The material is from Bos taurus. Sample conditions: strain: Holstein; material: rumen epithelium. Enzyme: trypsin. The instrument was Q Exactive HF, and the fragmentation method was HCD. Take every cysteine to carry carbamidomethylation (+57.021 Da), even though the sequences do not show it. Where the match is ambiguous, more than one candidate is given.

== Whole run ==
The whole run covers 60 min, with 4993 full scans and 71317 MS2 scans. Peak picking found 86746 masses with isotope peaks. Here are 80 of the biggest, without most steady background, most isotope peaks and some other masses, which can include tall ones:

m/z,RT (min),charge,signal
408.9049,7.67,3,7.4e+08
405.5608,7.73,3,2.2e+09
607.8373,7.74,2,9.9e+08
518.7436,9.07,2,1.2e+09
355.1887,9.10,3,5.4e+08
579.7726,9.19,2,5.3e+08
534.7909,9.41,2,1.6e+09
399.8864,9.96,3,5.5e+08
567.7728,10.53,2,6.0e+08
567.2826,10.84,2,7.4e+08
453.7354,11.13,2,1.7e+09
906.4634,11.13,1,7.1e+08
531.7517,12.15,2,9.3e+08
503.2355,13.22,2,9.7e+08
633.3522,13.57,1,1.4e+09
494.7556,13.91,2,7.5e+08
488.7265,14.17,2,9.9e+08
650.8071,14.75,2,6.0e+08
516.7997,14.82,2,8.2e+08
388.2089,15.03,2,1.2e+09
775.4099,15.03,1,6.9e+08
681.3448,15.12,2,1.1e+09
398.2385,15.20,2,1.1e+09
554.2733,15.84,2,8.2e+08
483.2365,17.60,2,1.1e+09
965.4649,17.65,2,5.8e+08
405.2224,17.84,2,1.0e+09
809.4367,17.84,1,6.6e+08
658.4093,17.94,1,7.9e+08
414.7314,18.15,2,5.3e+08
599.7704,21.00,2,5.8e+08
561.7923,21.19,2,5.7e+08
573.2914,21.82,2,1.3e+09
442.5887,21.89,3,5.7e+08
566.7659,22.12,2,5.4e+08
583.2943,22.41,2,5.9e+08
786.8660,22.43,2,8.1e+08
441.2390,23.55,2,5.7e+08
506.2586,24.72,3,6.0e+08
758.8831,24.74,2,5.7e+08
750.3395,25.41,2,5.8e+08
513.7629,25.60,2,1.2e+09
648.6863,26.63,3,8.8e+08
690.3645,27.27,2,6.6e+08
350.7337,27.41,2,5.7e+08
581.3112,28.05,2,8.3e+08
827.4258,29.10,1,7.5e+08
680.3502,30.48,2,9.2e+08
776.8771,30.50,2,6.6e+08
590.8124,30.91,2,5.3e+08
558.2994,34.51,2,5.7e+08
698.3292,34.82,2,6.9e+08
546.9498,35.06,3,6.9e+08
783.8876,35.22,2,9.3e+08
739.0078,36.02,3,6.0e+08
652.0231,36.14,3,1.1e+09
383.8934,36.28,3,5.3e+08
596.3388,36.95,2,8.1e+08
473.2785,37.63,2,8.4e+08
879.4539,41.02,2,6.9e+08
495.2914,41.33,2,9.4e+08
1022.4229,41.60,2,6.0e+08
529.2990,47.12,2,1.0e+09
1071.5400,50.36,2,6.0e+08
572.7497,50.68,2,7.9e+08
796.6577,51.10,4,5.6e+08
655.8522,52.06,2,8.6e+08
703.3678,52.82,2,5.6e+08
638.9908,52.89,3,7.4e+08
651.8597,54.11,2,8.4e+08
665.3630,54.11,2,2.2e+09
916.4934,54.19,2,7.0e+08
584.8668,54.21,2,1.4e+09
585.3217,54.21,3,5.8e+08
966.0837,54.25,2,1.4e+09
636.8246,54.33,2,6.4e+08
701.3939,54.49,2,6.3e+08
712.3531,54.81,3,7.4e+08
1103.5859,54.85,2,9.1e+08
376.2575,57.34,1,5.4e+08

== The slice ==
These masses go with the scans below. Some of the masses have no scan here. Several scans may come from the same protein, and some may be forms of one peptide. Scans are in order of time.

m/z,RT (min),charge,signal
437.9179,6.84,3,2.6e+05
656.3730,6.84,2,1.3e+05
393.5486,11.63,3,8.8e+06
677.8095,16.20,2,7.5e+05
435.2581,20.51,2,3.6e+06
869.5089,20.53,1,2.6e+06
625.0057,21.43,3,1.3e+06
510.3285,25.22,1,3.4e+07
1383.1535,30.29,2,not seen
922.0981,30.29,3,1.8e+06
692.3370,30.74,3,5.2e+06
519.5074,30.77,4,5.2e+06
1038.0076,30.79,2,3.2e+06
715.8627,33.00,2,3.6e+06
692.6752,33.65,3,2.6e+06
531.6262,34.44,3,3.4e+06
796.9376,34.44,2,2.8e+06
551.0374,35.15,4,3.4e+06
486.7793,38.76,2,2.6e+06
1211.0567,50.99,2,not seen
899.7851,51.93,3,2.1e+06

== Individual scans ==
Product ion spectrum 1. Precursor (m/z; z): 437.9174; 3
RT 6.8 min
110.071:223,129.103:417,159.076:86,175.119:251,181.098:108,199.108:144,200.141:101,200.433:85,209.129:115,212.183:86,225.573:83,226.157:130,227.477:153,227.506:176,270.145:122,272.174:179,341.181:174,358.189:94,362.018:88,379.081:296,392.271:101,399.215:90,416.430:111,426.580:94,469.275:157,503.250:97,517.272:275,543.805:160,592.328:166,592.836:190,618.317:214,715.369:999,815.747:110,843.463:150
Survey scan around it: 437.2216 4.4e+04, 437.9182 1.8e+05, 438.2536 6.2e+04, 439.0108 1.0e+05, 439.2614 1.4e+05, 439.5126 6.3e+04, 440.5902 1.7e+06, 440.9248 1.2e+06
Proposed peptide: KPTAAKPTSSAPR (near certain)
Source protein: Microtubule-associated protein 4 (MAP4, P36225)
Explained peaks: 159.076: int. SA; 175.119: y1; 181.098: int. PT-H2O; 199.108: int. PT; 209.129: b2-NH3; 226.157: b2; 270.145: int. PTA; 272.174: y2; 341.181: int. PTAA; 358.189: y7^2; 469.275: b5; 517.272: y5; 543.805: y11^2; 592.328: y12^2; 618.317: y6; 715.369: y7; 843.463: y8

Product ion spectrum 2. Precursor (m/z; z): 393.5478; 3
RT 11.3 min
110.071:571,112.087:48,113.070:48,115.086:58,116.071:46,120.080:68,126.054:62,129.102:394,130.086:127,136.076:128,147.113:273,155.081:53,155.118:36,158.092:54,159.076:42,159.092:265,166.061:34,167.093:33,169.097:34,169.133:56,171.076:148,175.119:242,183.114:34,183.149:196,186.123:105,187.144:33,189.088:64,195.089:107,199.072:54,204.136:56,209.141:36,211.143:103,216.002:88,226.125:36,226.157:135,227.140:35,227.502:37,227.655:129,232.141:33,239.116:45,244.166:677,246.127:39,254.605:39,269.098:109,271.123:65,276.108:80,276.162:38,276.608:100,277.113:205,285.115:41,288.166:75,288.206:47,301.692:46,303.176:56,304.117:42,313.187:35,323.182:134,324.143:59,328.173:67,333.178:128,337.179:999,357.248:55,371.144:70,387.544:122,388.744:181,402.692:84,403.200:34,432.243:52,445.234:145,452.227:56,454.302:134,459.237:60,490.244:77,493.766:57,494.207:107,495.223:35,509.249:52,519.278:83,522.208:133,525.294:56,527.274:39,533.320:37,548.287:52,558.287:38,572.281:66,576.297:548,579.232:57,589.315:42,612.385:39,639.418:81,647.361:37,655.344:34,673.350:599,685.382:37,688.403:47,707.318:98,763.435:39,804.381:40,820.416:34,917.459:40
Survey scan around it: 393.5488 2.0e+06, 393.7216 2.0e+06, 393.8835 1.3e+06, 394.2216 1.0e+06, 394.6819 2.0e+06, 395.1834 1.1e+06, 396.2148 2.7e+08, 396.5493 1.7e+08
Proposed peptide: ESWHGKPLPK (near certain)
Source protein: Transketolase (TKT, Q6B855)
Explained peaks: 110.071: imm. H; 129.102: y1-H2O; 130.086: y1-NH3; 147.113: y1; 159.092: imm. W; 189.088: a2; 199.072: b2-H2O; 227.140: y2-NH3; 227.655: y4^2; 244.166: y2; 323.182: int. HGK; 357.248: y3; 387.544: precursor-H2O^3; 388.744: y7^2; 402.692: b7-H2O^2; 454.302: y4; 459.237: b8-H2O^2; 522.208: b4-H2O; 525.294: y9^2; 579.232: b5-H2O; 639.418: y6; 707.318: b6-H2O; 804.381: b7-H2O; 917.459: b8-H2O

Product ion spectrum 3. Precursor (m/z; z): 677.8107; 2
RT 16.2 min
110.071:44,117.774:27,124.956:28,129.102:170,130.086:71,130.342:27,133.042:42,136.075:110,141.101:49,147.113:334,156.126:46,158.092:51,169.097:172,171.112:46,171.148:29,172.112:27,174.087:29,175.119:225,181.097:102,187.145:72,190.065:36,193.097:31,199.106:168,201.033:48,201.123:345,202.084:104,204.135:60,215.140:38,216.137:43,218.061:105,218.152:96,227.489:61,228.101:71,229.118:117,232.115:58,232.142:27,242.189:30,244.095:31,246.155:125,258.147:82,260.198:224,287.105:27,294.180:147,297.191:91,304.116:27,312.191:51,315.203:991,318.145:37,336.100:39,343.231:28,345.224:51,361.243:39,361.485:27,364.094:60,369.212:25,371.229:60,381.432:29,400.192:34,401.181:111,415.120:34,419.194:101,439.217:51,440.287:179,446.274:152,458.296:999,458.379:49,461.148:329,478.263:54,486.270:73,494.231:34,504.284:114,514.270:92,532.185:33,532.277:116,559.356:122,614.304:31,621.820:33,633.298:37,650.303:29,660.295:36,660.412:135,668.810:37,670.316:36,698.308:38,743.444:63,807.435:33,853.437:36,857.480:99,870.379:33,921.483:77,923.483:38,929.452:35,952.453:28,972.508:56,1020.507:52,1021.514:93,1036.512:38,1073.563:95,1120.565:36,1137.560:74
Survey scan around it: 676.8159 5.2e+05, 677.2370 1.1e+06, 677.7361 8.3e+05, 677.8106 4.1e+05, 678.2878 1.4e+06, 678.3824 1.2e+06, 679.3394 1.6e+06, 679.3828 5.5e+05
Proposed peptide: GCTDNM[+15.9949]TLTVAR (very likely)
Source protein: PDZ and LIM domain protein 1 (PDLIM1, Q5E9E1)
Explained peaks: 133.042: imm. C(cam); 158.092: y1-NH3; 175.119: y1; 190.065: a2; 218.061: b2; 246.155: y2; 345.224: y3; 446.274: y4; 559.356: y5; 660.412: y6; 668.810: precursor-H2O^2; 743.444: y7-CH4SO; 807.435: y7; 857.480: y8-CH4SO; 921.483: y8; 972.508: y9-CH4SO; 1036.512: y9; 1073.563: y10-CH4SO; 1137.560: y10

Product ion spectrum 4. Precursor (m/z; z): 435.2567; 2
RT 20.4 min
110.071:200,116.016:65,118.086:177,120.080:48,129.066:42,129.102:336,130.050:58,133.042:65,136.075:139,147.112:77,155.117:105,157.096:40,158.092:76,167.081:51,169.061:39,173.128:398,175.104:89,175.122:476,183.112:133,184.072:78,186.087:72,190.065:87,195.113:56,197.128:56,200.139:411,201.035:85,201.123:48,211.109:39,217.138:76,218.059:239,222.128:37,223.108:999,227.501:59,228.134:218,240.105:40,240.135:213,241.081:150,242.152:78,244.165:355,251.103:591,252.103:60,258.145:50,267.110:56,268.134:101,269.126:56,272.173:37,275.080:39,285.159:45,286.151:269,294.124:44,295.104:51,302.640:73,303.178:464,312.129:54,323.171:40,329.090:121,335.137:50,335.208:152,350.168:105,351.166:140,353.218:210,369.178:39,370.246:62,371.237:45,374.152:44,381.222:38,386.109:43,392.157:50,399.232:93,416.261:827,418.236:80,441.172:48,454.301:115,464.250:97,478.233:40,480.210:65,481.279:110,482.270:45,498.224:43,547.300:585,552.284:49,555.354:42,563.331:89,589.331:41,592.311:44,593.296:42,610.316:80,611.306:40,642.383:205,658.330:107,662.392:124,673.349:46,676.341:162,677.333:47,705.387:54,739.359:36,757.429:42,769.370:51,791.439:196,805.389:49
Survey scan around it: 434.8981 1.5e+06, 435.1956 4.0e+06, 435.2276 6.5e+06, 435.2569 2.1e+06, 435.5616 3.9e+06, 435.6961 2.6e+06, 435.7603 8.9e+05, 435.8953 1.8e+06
Proposed peptide: NLSTPLPK (very likely)
Source protein: Microtubule-associated protein 4 (MAP4, P36225)
Explained peaks: 129.102: y1-H2O; 147.112: y1; 200.139: a2; 211.109: b2-NH3; 228.134: b2; 244.165: y2; 454.301: y4; 555.354: y5; 642.383: y6; 705.387: b7-H2O

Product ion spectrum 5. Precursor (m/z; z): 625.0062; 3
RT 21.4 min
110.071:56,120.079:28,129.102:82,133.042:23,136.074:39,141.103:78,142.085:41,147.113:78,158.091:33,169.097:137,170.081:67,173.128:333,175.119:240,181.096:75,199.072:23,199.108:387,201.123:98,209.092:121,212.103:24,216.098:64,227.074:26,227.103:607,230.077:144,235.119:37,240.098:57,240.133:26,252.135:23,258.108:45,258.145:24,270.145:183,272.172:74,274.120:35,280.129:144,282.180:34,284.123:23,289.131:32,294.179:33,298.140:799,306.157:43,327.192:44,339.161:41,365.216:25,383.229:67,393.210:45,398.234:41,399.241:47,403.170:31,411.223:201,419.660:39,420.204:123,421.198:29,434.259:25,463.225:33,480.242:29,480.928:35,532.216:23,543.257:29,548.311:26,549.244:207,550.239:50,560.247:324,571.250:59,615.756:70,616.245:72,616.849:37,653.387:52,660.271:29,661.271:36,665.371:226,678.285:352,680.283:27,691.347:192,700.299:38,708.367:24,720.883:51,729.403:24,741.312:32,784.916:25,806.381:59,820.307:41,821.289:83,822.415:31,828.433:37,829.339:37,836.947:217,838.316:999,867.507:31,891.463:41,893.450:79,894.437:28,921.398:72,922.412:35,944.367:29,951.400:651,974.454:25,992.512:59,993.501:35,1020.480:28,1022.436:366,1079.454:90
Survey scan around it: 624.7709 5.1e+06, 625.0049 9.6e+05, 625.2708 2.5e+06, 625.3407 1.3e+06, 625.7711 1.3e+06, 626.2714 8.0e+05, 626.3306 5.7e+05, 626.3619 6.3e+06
Proposed peptide: TVSQQPHLDLTPAGRPR (near certain)
Source protein: NADH:ubiquinone oxidoreductase subunit V3 (NDUFV3, A0A3Q1N7L1)
Explained peaks: 110.071: imm. H; 158.091: y1-NH3; 173.128: a2; 175.119: y1; 201.123: b2; 270.145: b3-H2O; 272.172: y2; 327.192: y6^2; 434.259: y8^2; 548.311: y10^2; 616.849: y11^2; 653.387: y6; 665.371: y12^2; 720.883: y13-NH3^2; 729.403: y13^2; 784.916: y14-NH3^2; 828.433: y15-NH3^2; 836.947: y15^2; 867.507: y8; 891.463: b8

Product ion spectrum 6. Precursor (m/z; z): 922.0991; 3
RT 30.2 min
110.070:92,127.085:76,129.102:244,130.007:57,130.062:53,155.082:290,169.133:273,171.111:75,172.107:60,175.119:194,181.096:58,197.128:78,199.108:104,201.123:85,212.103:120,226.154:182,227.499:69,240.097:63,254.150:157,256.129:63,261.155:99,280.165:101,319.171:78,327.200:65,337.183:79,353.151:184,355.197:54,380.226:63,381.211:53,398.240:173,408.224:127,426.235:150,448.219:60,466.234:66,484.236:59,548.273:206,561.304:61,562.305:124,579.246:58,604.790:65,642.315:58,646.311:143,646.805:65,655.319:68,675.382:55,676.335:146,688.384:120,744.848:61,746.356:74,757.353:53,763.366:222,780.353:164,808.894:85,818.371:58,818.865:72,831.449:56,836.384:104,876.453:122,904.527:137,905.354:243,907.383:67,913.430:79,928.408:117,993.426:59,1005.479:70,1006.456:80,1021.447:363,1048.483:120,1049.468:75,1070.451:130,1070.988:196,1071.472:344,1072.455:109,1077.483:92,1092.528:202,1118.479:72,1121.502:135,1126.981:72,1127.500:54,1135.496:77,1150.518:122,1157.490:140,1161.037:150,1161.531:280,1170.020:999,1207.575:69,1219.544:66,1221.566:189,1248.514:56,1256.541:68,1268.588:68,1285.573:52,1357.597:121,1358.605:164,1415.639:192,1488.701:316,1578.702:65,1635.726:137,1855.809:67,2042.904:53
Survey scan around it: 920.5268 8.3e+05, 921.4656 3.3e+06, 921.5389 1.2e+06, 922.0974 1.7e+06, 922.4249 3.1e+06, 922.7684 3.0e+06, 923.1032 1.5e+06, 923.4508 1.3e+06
Proposed peptide: ATGPVPTVGEGYGYGHESELSQGSSAAR (near certain)
Source protein: RNA-binding protein 4 (RBM4, Q3MHX3)
Explained peaks: 110.070: imm. H; 155.082: b2-H2O; 169.133: int. PV-CO; 171.111: int. PT-CO; 175.119: y1; 181.096: int. PT-H2O; 197.128: int. PV; 199.108: int. PT; 201.123: int. TV; 212.103: b3-H2O; 254.150: int. GPV; 256.129: int. TGP; 355.197: int. TGPV; 398.240: a5; 408.224: b5-H2O; 426.235: b5; 484.236: int. PTVGE; 548.273: y6; 676.335: y7; 746.356: y8-NH3; 763.366: y8; 818.371: y16^2; 876.453: y9; 928.408: y18^2; 1005.479: y10; 1021.447: y20^2; 1070.988: y21^2; 1092.528: y11; 1121.502: y22^2; 1161.037: y23-H2O^2; 1161.531: y23-NH3^2; 1170.020: y23^2; 1219.544: y24^2; 1221.566: y12; 1358.605: y13; 1415.639: y14; 1578.702: y15; 1635.726: y16; 1855.809: y18

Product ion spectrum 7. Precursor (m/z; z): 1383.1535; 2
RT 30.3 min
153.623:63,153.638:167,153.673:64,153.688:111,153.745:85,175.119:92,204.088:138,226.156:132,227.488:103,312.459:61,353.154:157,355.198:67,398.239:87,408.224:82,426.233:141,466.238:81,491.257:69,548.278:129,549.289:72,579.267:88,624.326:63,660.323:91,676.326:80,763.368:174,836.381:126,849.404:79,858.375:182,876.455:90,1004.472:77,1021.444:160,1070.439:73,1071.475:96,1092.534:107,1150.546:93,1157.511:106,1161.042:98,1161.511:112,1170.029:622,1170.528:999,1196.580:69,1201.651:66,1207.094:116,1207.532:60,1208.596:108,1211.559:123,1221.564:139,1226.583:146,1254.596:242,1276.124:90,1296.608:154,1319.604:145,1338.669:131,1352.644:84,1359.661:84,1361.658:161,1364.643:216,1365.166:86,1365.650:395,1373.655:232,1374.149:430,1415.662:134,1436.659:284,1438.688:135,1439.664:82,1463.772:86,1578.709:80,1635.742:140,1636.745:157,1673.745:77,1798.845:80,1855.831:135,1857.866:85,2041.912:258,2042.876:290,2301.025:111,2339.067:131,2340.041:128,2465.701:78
Proposed peptide: ATGPVPTVGEGYGYGHESELSQGSSAAR at M+1 (near certain)
Source protein: RNA-binding protein 4 (RBM4, Q3MHX3)
Explained peaks: 175.119: y1; 355.198: int. TGPV; 398.239: a5; 408.224: b5-H2O; 426.233: b5; 491.257: y5; 548.278: y6; 624.326: b7; 676.326: y7; 763.368: y8; 876.455: y9; 1021.444: y20^2; 1092.534: y11; 1161.042: y23-H2O^2; 1161.511: y23-NH3^2; 1170.029: y23^2; 1170.528: y23^2+i; 1221.564: y12; 1296.608: y26^2; 1373.655: precursor-H2O^2; 1374.149: precursor-NH3^2; 1415.662: y14; 1578.709: y15; 1635.742: y16; 1636.745: y16+i; 1855.831: y18; 2041.912: y20; 2339.067: y23

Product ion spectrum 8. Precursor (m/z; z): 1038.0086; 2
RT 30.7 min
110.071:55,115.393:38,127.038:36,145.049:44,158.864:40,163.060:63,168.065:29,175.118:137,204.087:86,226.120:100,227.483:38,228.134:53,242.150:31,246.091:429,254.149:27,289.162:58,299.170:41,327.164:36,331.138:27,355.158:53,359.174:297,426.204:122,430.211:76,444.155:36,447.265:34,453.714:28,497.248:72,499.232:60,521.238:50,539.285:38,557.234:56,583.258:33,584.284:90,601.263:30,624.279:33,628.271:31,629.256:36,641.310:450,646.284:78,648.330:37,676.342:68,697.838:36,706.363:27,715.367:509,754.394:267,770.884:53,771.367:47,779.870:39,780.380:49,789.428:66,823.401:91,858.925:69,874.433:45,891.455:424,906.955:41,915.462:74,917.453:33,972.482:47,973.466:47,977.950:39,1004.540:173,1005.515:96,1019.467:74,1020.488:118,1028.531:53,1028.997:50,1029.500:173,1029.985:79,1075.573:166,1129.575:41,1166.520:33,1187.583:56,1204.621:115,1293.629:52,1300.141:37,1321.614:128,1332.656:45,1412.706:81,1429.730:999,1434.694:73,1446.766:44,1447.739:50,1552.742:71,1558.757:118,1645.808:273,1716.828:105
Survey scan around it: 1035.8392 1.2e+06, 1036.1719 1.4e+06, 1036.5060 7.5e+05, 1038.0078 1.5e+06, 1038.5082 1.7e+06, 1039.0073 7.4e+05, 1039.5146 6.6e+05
Proposed peptide: MNLASEPQEALHIGSAHNR (near certain)
Source protein: PDZ and LIM domain protein 1 (PDLIM1, Q5E9E1)
Explained peaks: 110.071: imm. H; 175.118: y1; 226.120: int. PQ; 228.134: int. NL; 246.091: b2; 289.162: y2; 299.170: int. NLA; 355.158: int. EPQ; 359.174: b3; 430.211: b4; 497.248: y4; 499.232: b5-H2O; 539.285: int. PQEAL; 584.284: y5; 624.279: y6-NH3; 628.271: b6-H2O; 629.256: b6-NH3; 641.310: y6; 646.284: b6; 676.342: int. PQEALH; 706.363: y13-H2O^2; 715.367: y13^2; 754.394: y7; 770.884: y14-H2O^2; 771.367: y14-NH3^2; 823.401: y15^2; 858.925: y16^2; 874.433: y8-NH3; 891.455: y8; 906.955: y17-NH3^2; 915.462: y17^2; 972.482: y18^2; 1004.540: y9; 1028.997: precursor-H2O^2; 1029.500: precursor-NH3^2; 1075.573: y10; 1187.583: y11-NH3; 1204.621: y11; 1293.629: a12; 1321.614: b12; 1332.656: y12; 1412.706: y13-NH3; 1429.730: y13; 1434.694: b13; 1558.757: y14; 1645.808: y15; 1716.828: y16

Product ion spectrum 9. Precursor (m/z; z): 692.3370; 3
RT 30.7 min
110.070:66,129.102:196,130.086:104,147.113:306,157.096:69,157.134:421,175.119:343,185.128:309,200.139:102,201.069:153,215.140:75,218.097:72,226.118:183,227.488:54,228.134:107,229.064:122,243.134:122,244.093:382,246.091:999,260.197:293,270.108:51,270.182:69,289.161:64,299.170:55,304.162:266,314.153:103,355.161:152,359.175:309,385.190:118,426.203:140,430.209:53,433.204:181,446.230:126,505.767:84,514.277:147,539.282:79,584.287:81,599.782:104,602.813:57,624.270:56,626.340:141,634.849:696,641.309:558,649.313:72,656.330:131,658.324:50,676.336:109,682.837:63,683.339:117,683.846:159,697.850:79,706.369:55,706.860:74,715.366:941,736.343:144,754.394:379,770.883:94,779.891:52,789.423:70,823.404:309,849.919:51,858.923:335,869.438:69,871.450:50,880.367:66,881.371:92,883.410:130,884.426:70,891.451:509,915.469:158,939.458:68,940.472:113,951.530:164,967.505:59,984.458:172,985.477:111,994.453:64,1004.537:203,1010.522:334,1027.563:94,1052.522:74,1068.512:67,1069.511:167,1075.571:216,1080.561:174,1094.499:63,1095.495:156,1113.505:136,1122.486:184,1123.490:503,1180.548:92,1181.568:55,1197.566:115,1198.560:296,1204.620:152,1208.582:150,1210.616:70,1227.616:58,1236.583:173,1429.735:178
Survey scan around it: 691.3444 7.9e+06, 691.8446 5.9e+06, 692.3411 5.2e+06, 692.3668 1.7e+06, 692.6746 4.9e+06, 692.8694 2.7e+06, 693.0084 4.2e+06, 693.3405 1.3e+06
The same neutral mass as scan 8, in a different charge state and at about the same time. Shared peaks include scan 8's y9, y10, y11, y13, y13^2, y15^2, y16^2 and y17^2.
Proposed peptide: MNLASEPQEALHIGSAHNR (near certain)
Source protein: PDZ and LIM domain protein 1 (PDLIM1, Q5E9E1)
Explained peaks: 110.070: imm. H; 175.119: y1; 218.097: a2; 229.064: b2-NH3; 246.091: b2; 289.161: y2; 299.170: int. NLA; 355.161: int. EPQ; 359.175: b3; 430.209: b4; 446.230: y8^2; 539.282: int. PQEAL; 584.287: y5; 602.813: y11^2; 641.309: y6; 658.324: y12-NH3^2; 676.336: int. PQEALH; 706.369: y13-H2O^2; 706.860: y13-NH3^2; 715.366: y13^2; 754.394: y7; 770.883: y14-H2O^2; 779.891: y14^2; 823.404: y15^2; 849.919: y16-H2O^2; 858.923: y16^2; 891.451: y8; 915.469: y17^2; 1004.537: y9; 1075.571: y10; 1204.620: y11; 1429.735: y13

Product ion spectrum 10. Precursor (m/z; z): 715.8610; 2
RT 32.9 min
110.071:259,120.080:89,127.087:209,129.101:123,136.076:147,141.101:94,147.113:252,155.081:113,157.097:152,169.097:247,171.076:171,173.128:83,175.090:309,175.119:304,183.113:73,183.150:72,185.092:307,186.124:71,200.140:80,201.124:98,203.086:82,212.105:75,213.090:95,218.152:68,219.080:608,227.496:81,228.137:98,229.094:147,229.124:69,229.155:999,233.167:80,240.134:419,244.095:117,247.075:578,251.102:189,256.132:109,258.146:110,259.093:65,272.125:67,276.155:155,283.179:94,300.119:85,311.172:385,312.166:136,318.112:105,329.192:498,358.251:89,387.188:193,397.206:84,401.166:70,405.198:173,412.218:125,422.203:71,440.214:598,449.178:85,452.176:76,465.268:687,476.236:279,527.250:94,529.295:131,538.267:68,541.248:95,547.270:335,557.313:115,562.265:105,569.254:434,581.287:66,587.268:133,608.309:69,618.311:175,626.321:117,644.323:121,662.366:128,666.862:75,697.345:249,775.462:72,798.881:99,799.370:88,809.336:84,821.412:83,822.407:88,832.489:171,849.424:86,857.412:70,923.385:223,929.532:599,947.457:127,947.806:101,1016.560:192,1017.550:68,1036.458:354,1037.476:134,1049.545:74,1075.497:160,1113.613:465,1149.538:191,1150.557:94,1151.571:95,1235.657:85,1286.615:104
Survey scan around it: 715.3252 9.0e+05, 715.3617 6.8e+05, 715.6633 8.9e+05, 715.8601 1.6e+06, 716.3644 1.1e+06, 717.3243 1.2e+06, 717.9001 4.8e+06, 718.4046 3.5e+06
Proposed peptide: DMAPSPGIETTLAK (near certain)
Source protein: Microtubule-associated protein 4 (MAP4, P36225)
Explained peaks: 129.101: y1-H2O; 147.113: y1; 200.140: y2-H2O; 201.124: y2-NH3; 218.152: y2; 219.080: a2; 247.075: b2; 256.132: int. APS; 318.112: b3; 397.206: int. PGIE; 465.268: y9^2; 557.313: y11^2; 662.366: y6; 775.462: y7; 832.489: y8; 929.532: y9; 1016.560: y10; 1113.613: y11

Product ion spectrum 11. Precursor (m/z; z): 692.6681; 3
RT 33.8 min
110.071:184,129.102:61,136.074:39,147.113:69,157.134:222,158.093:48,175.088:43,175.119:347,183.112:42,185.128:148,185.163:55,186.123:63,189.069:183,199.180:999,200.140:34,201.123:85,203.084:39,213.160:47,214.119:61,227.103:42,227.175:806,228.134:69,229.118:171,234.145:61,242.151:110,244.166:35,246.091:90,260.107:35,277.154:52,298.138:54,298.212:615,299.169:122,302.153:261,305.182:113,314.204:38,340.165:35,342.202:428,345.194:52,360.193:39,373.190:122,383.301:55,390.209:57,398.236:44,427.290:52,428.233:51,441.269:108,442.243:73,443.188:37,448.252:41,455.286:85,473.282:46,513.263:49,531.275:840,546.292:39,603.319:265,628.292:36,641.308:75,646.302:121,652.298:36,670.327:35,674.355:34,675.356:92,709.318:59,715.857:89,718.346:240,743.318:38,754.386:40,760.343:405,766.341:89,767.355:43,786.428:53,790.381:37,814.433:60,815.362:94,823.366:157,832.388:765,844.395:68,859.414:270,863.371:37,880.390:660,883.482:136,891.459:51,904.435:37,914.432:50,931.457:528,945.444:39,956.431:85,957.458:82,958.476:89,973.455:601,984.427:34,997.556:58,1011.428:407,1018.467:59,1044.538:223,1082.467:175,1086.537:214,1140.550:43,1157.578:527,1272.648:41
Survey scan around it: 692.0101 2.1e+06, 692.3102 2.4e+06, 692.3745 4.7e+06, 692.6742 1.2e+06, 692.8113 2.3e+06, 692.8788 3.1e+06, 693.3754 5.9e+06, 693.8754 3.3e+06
Proposed peptide: no confident match

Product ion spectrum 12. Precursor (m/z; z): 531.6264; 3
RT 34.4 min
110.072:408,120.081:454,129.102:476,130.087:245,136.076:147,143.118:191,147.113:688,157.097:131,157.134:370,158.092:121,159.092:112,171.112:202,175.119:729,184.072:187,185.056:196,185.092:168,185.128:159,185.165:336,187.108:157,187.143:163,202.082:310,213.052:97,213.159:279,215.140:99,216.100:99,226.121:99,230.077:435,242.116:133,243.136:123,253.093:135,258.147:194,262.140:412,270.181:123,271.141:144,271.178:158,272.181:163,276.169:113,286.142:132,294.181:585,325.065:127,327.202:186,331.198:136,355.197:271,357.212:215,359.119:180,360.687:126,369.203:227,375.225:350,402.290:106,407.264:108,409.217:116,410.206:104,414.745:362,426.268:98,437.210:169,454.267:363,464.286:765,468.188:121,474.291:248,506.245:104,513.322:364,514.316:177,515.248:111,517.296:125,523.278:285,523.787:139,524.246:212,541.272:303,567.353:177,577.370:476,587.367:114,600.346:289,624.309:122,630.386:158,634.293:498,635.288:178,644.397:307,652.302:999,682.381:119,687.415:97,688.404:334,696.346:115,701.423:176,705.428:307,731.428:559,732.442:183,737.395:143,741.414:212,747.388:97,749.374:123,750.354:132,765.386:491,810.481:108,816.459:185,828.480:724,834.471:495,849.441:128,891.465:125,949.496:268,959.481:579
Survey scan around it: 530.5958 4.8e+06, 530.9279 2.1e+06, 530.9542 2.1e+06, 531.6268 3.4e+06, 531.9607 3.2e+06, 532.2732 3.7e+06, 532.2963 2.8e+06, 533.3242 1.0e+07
Proposed peptide: ALDHSQLPSGLVIDK (near certain)
Source protein: PDZ and LIM domain protein 1 (PDLIM1, Q5E9E1)
Explained peaks: 110.072: imm. H; 129.102: y1-H2O; 130.087: y1-NH3; 147.113: y1; 157.134: a2; 185.128: b2; 258.147: int. SGL; 262.140: y2; 270.181: int. GLV; 355.197: int. LPSG; 357.212: y3-H2O; 375.225: y3; 409.217: a4; 414.745: y8^2; 437.210: b4; 454.267: int. PSGLV; 474.291: y4; 524.246: b5; 567.353: int. PSGLVI; 624.309: a6; 634.293: b6-H2O; 644.397: y6; 652.302: b6; 731.428: y7; 737.395: a7; 765.386: b7; 828.480: y8
Likely interfering peptide: NDEQLGLFK (2+), giving 230.077: b2; 294.181: y2; 359.119: b3; 407.264: y3; 464.286: y4; 577.370: y5; 705.428: y6; 834.471: y7; 949.496: y8

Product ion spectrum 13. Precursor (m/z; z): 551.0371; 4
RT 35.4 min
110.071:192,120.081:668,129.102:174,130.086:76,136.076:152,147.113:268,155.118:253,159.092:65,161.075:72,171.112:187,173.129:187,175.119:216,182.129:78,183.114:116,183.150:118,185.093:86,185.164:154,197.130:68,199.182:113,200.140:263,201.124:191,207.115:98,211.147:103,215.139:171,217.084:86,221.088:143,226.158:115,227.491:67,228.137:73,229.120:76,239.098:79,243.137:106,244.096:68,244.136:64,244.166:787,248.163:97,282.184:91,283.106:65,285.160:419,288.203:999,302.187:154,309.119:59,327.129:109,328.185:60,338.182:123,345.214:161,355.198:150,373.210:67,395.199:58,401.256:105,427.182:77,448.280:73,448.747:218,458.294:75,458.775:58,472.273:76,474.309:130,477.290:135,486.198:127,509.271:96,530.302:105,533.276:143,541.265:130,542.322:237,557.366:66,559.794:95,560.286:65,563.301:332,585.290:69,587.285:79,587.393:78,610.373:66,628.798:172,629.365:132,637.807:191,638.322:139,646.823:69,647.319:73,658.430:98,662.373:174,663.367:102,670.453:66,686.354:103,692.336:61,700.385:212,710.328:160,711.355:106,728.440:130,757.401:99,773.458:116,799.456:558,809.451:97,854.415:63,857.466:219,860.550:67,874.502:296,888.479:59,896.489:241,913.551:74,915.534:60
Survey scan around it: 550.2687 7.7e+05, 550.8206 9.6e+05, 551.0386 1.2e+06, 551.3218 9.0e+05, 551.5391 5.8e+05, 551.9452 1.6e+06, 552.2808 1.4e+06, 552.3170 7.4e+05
Proposed peptide: unidentified

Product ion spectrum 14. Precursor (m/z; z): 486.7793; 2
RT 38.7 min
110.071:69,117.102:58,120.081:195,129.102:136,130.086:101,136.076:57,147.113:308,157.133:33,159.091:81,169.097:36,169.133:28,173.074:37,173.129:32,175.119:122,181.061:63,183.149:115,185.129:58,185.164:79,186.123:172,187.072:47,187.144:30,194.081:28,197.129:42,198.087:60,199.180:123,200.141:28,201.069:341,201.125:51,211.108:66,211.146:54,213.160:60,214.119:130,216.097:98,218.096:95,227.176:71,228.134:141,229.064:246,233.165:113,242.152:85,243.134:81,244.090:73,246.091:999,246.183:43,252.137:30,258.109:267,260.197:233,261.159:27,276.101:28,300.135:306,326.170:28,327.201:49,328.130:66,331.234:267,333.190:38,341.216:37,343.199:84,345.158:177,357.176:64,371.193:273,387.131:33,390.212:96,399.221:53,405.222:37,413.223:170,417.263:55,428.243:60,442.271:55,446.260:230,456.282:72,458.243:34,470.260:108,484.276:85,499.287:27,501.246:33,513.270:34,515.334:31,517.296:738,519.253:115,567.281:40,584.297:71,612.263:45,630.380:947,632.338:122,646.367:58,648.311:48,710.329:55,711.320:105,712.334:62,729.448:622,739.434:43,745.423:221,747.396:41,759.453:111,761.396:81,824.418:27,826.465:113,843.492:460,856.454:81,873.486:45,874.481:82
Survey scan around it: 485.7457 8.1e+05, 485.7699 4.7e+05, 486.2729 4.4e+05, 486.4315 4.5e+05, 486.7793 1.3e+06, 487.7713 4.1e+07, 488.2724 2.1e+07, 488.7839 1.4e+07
Proposed peptide: VQILEGWK (very likely)
Source protein: NAD(P)H dehydrogenase [quinone] 1 (NQO1, A0AAA9TJ11)
Explained peaks: 129.102: y1-H2O; 130.086: y1-NH3; 147.113: y1; 159.091: imm. W; 200.141: a2; 211.108: b2-NH3; 228.134: b2; 333.190: y2; 341.216: b3; 390.212: y3; 428.243: y7-H2O^2; 501.246: y4-H2O; 519.253: y4; 632.338: y5; 745.423: y6; 856.454: y7-NH3; 873.486: y7
Likely interfering peptide: MNVLADALK (2+), giving 246.091: b2; 260.197: y2; 331.234: y3; 345.158: b3; 446.260: y4; 458.243: b4; 517.296: y5; 630.380: y6; 729.448: y7; 843.492: y8

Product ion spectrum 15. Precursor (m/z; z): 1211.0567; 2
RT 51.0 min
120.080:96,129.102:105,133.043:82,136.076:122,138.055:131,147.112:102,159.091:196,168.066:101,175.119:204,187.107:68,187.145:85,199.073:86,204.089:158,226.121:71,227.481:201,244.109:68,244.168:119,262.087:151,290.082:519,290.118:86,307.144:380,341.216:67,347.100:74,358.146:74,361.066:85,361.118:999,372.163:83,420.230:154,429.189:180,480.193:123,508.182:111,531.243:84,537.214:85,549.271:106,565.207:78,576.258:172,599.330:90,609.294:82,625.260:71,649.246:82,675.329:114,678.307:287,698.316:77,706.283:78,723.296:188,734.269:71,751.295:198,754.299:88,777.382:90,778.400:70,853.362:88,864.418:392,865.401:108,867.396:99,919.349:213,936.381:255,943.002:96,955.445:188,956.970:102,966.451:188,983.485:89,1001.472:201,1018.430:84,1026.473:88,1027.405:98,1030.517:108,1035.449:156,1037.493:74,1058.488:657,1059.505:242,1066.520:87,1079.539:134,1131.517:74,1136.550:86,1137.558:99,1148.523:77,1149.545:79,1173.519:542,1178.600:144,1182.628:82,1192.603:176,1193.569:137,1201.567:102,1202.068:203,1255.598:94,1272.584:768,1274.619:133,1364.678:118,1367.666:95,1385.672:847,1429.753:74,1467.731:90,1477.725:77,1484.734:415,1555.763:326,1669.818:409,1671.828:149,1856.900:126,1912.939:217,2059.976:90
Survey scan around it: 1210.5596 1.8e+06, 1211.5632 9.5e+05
Proposed peptide: CEAFGWNAVIVDGHSVEELCK at M+1 (near certain)
Source protein: Transketolase (TKT, Q6B855)
Explained peaks: 120.080: imm. F; 129.102: y1-H2O; 133.043: a1; 147.112: y1; 159.091: imm. W; 187.107: int. SV; 244.109: int. GW; 262.087: a2; 290.082: b2; 290.118: y2-NH3; 307.144: y2; 361.118: b3; 420.230: y3; 429.189: int. GWNA; 480.193: a4; 508.182: b4; 537.214: a5; 549.271: y4; 565.207: b5; 678.307: y5; 723.296: a6; 751.295: b6; 777.382: y6; 778.400: y14^2; 864.418: y7; 919.349: b8-NH3; 936.381: b8; 956.970: y17^2; 1001.472: y8; 1030.517: y18^2; 1035.449: b9; 1058.488: y9; 1148.523: b10; 1173.519: y10; 1201.567: precursor-H2O^2; 1202.068: precursor-H2O^2+i; 1272.584: y11; 1367.666: y12-H2O; 1385.672: y12; 1467.731: y13-NH3; 1484.734: y13; 1555.763: y14; 1669.818: y15; 1912.939: y17; 2059.976: y18

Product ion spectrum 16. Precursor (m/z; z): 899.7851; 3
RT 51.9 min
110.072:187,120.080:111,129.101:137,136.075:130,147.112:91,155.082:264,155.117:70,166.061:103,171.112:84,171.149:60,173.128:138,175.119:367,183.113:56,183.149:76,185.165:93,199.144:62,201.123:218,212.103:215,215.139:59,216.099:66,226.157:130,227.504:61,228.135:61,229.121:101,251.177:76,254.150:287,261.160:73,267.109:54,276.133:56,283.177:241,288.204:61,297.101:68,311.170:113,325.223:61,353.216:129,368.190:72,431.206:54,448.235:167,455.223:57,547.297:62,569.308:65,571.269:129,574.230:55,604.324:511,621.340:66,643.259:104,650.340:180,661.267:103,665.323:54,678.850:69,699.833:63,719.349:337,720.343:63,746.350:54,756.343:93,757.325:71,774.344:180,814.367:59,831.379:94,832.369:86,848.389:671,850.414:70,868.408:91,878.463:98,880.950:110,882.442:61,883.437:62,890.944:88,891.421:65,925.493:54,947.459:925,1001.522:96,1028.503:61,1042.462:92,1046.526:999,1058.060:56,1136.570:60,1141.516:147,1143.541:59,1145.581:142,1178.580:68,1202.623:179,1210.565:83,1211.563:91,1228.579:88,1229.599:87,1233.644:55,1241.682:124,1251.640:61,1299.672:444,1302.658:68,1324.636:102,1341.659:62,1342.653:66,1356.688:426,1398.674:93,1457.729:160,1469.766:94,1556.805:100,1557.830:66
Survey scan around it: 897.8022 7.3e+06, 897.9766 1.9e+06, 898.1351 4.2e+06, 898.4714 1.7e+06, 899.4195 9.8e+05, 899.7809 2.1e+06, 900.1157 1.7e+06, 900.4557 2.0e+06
Proposed peptide: IGENCSIGPNVSLGPGVVVEDGVCIR (near certain)
Source protein: Mannose-1-phosphate guanylyltransferase catalytic subunit beta (GMPPB, Q2YDJ9)
Explained peaks: 155.082: int. GP; 171.112: b2; 171.149: int. VV-CO; 173.128: int. SI-CO; 175.119: y1; 183.113: int. SI-H2O; 199.144: int. VV; 201.123: int. SI; 212.103: int. PN; 254.150: int. PGV; 288.204: y2; 311.170: int. PNV; 353.216: int. PGVV; 368.190: int. GPNV; 431.206: y3-NH3; 448.235: y3; 547.297: y4; 574.230: b5; 604.324: y5; 643.259: b6-H2O; 650.340: y12^2; 661.267: b6; 678.850: y13^2; 719.349: y6; 746.350: a7; 756.343: b7-H2O; 757.325: b7-NH3; 774.344: b7; 831.379: b8; 848.389: y7; 925.493: y18-NH3^2; 947.459: y8; 1028.503: y9-H2O; 1042.462: b10; 1046.526: y9; 1141.516: b11; 1145.581: y10; 1202.623: y11; 1210.565: b12-H2O; 1211.563: b12-H2O+i; 1228.579: b12; 1299.672: y12; 1324.636: b13-NH3; 1341.659: b13; 1342.653: b13+i; 1356.688: y13; 1398.674: b14; 1469.766: y14; 1556.805: y15

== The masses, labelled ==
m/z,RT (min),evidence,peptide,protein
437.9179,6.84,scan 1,KPTAAKPTSSAPR,MAP4
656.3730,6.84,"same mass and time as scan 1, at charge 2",KPTAAKPTSSAPR,MAP4
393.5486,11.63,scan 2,ESWHGKPLPK,TKT
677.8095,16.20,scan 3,GCTDNM[+15.9949]TLTVAR,PDLIM1
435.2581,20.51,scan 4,NLSTPLPK,MAP4
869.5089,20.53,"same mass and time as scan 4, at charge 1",NLSTPLPK,MAP4
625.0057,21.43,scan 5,TVSQQPHLDLTPAGRPR,NDUFV3
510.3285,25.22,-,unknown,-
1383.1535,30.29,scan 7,ATGPVPTVGEGYGYGHESELSQGSSAAR at M+1,RBM4
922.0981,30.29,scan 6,ATGPVPTVGEGYGYGHESELSQGSSAAR,RBM4
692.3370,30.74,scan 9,MNLASEPQEALHIGSAHNR,PDLIM1
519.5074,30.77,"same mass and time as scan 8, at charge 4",MNLASEPQEALHIGSAHNR,PDLIM1
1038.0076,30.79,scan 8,MNLASEPQEALHIGSAHNR,PDLIM1
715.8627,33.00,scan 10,DMAPSPGIETTLAK,MAP4
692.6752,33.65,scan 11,unknown,-
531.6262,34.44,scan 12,ALDHSQLPSGLVIDK,PDLIM1
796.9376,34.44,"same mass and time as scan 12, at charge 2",ALDHSQLPSGLVIDK,PDLIM1
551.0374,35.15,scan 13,unknown,-
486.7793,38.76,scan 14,VQILEGWK,NQO1
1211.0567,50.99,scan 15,CEAFGWNAVIVDGHSVEELCK at M+1,TKT
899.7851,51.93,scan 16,IGENCSIGPNVSLGPGVVVEDGVCIR,GMPPB

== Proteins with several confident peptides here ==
- Scans 1, 4 and 10: 3 peptides of Microtubule-associated protein 4 (MAP4, P36225). These scans cover residues 452-465, 772-779 and 853-865 of its 1072 residues.
- Scans 2 and 15: 2 peptides of Transketolase (TKT, Q6B855). These scans cover residues 206-226 and 255-264 of its 623 residues.
- Scans 3, 8, 9 and 12: 3 peptides of PDZ and LIM domain protein 1 (PDLIM1, Q5E9E1). These scans cover residues 72-83, 104-122 and 177-191 of its 328 residues.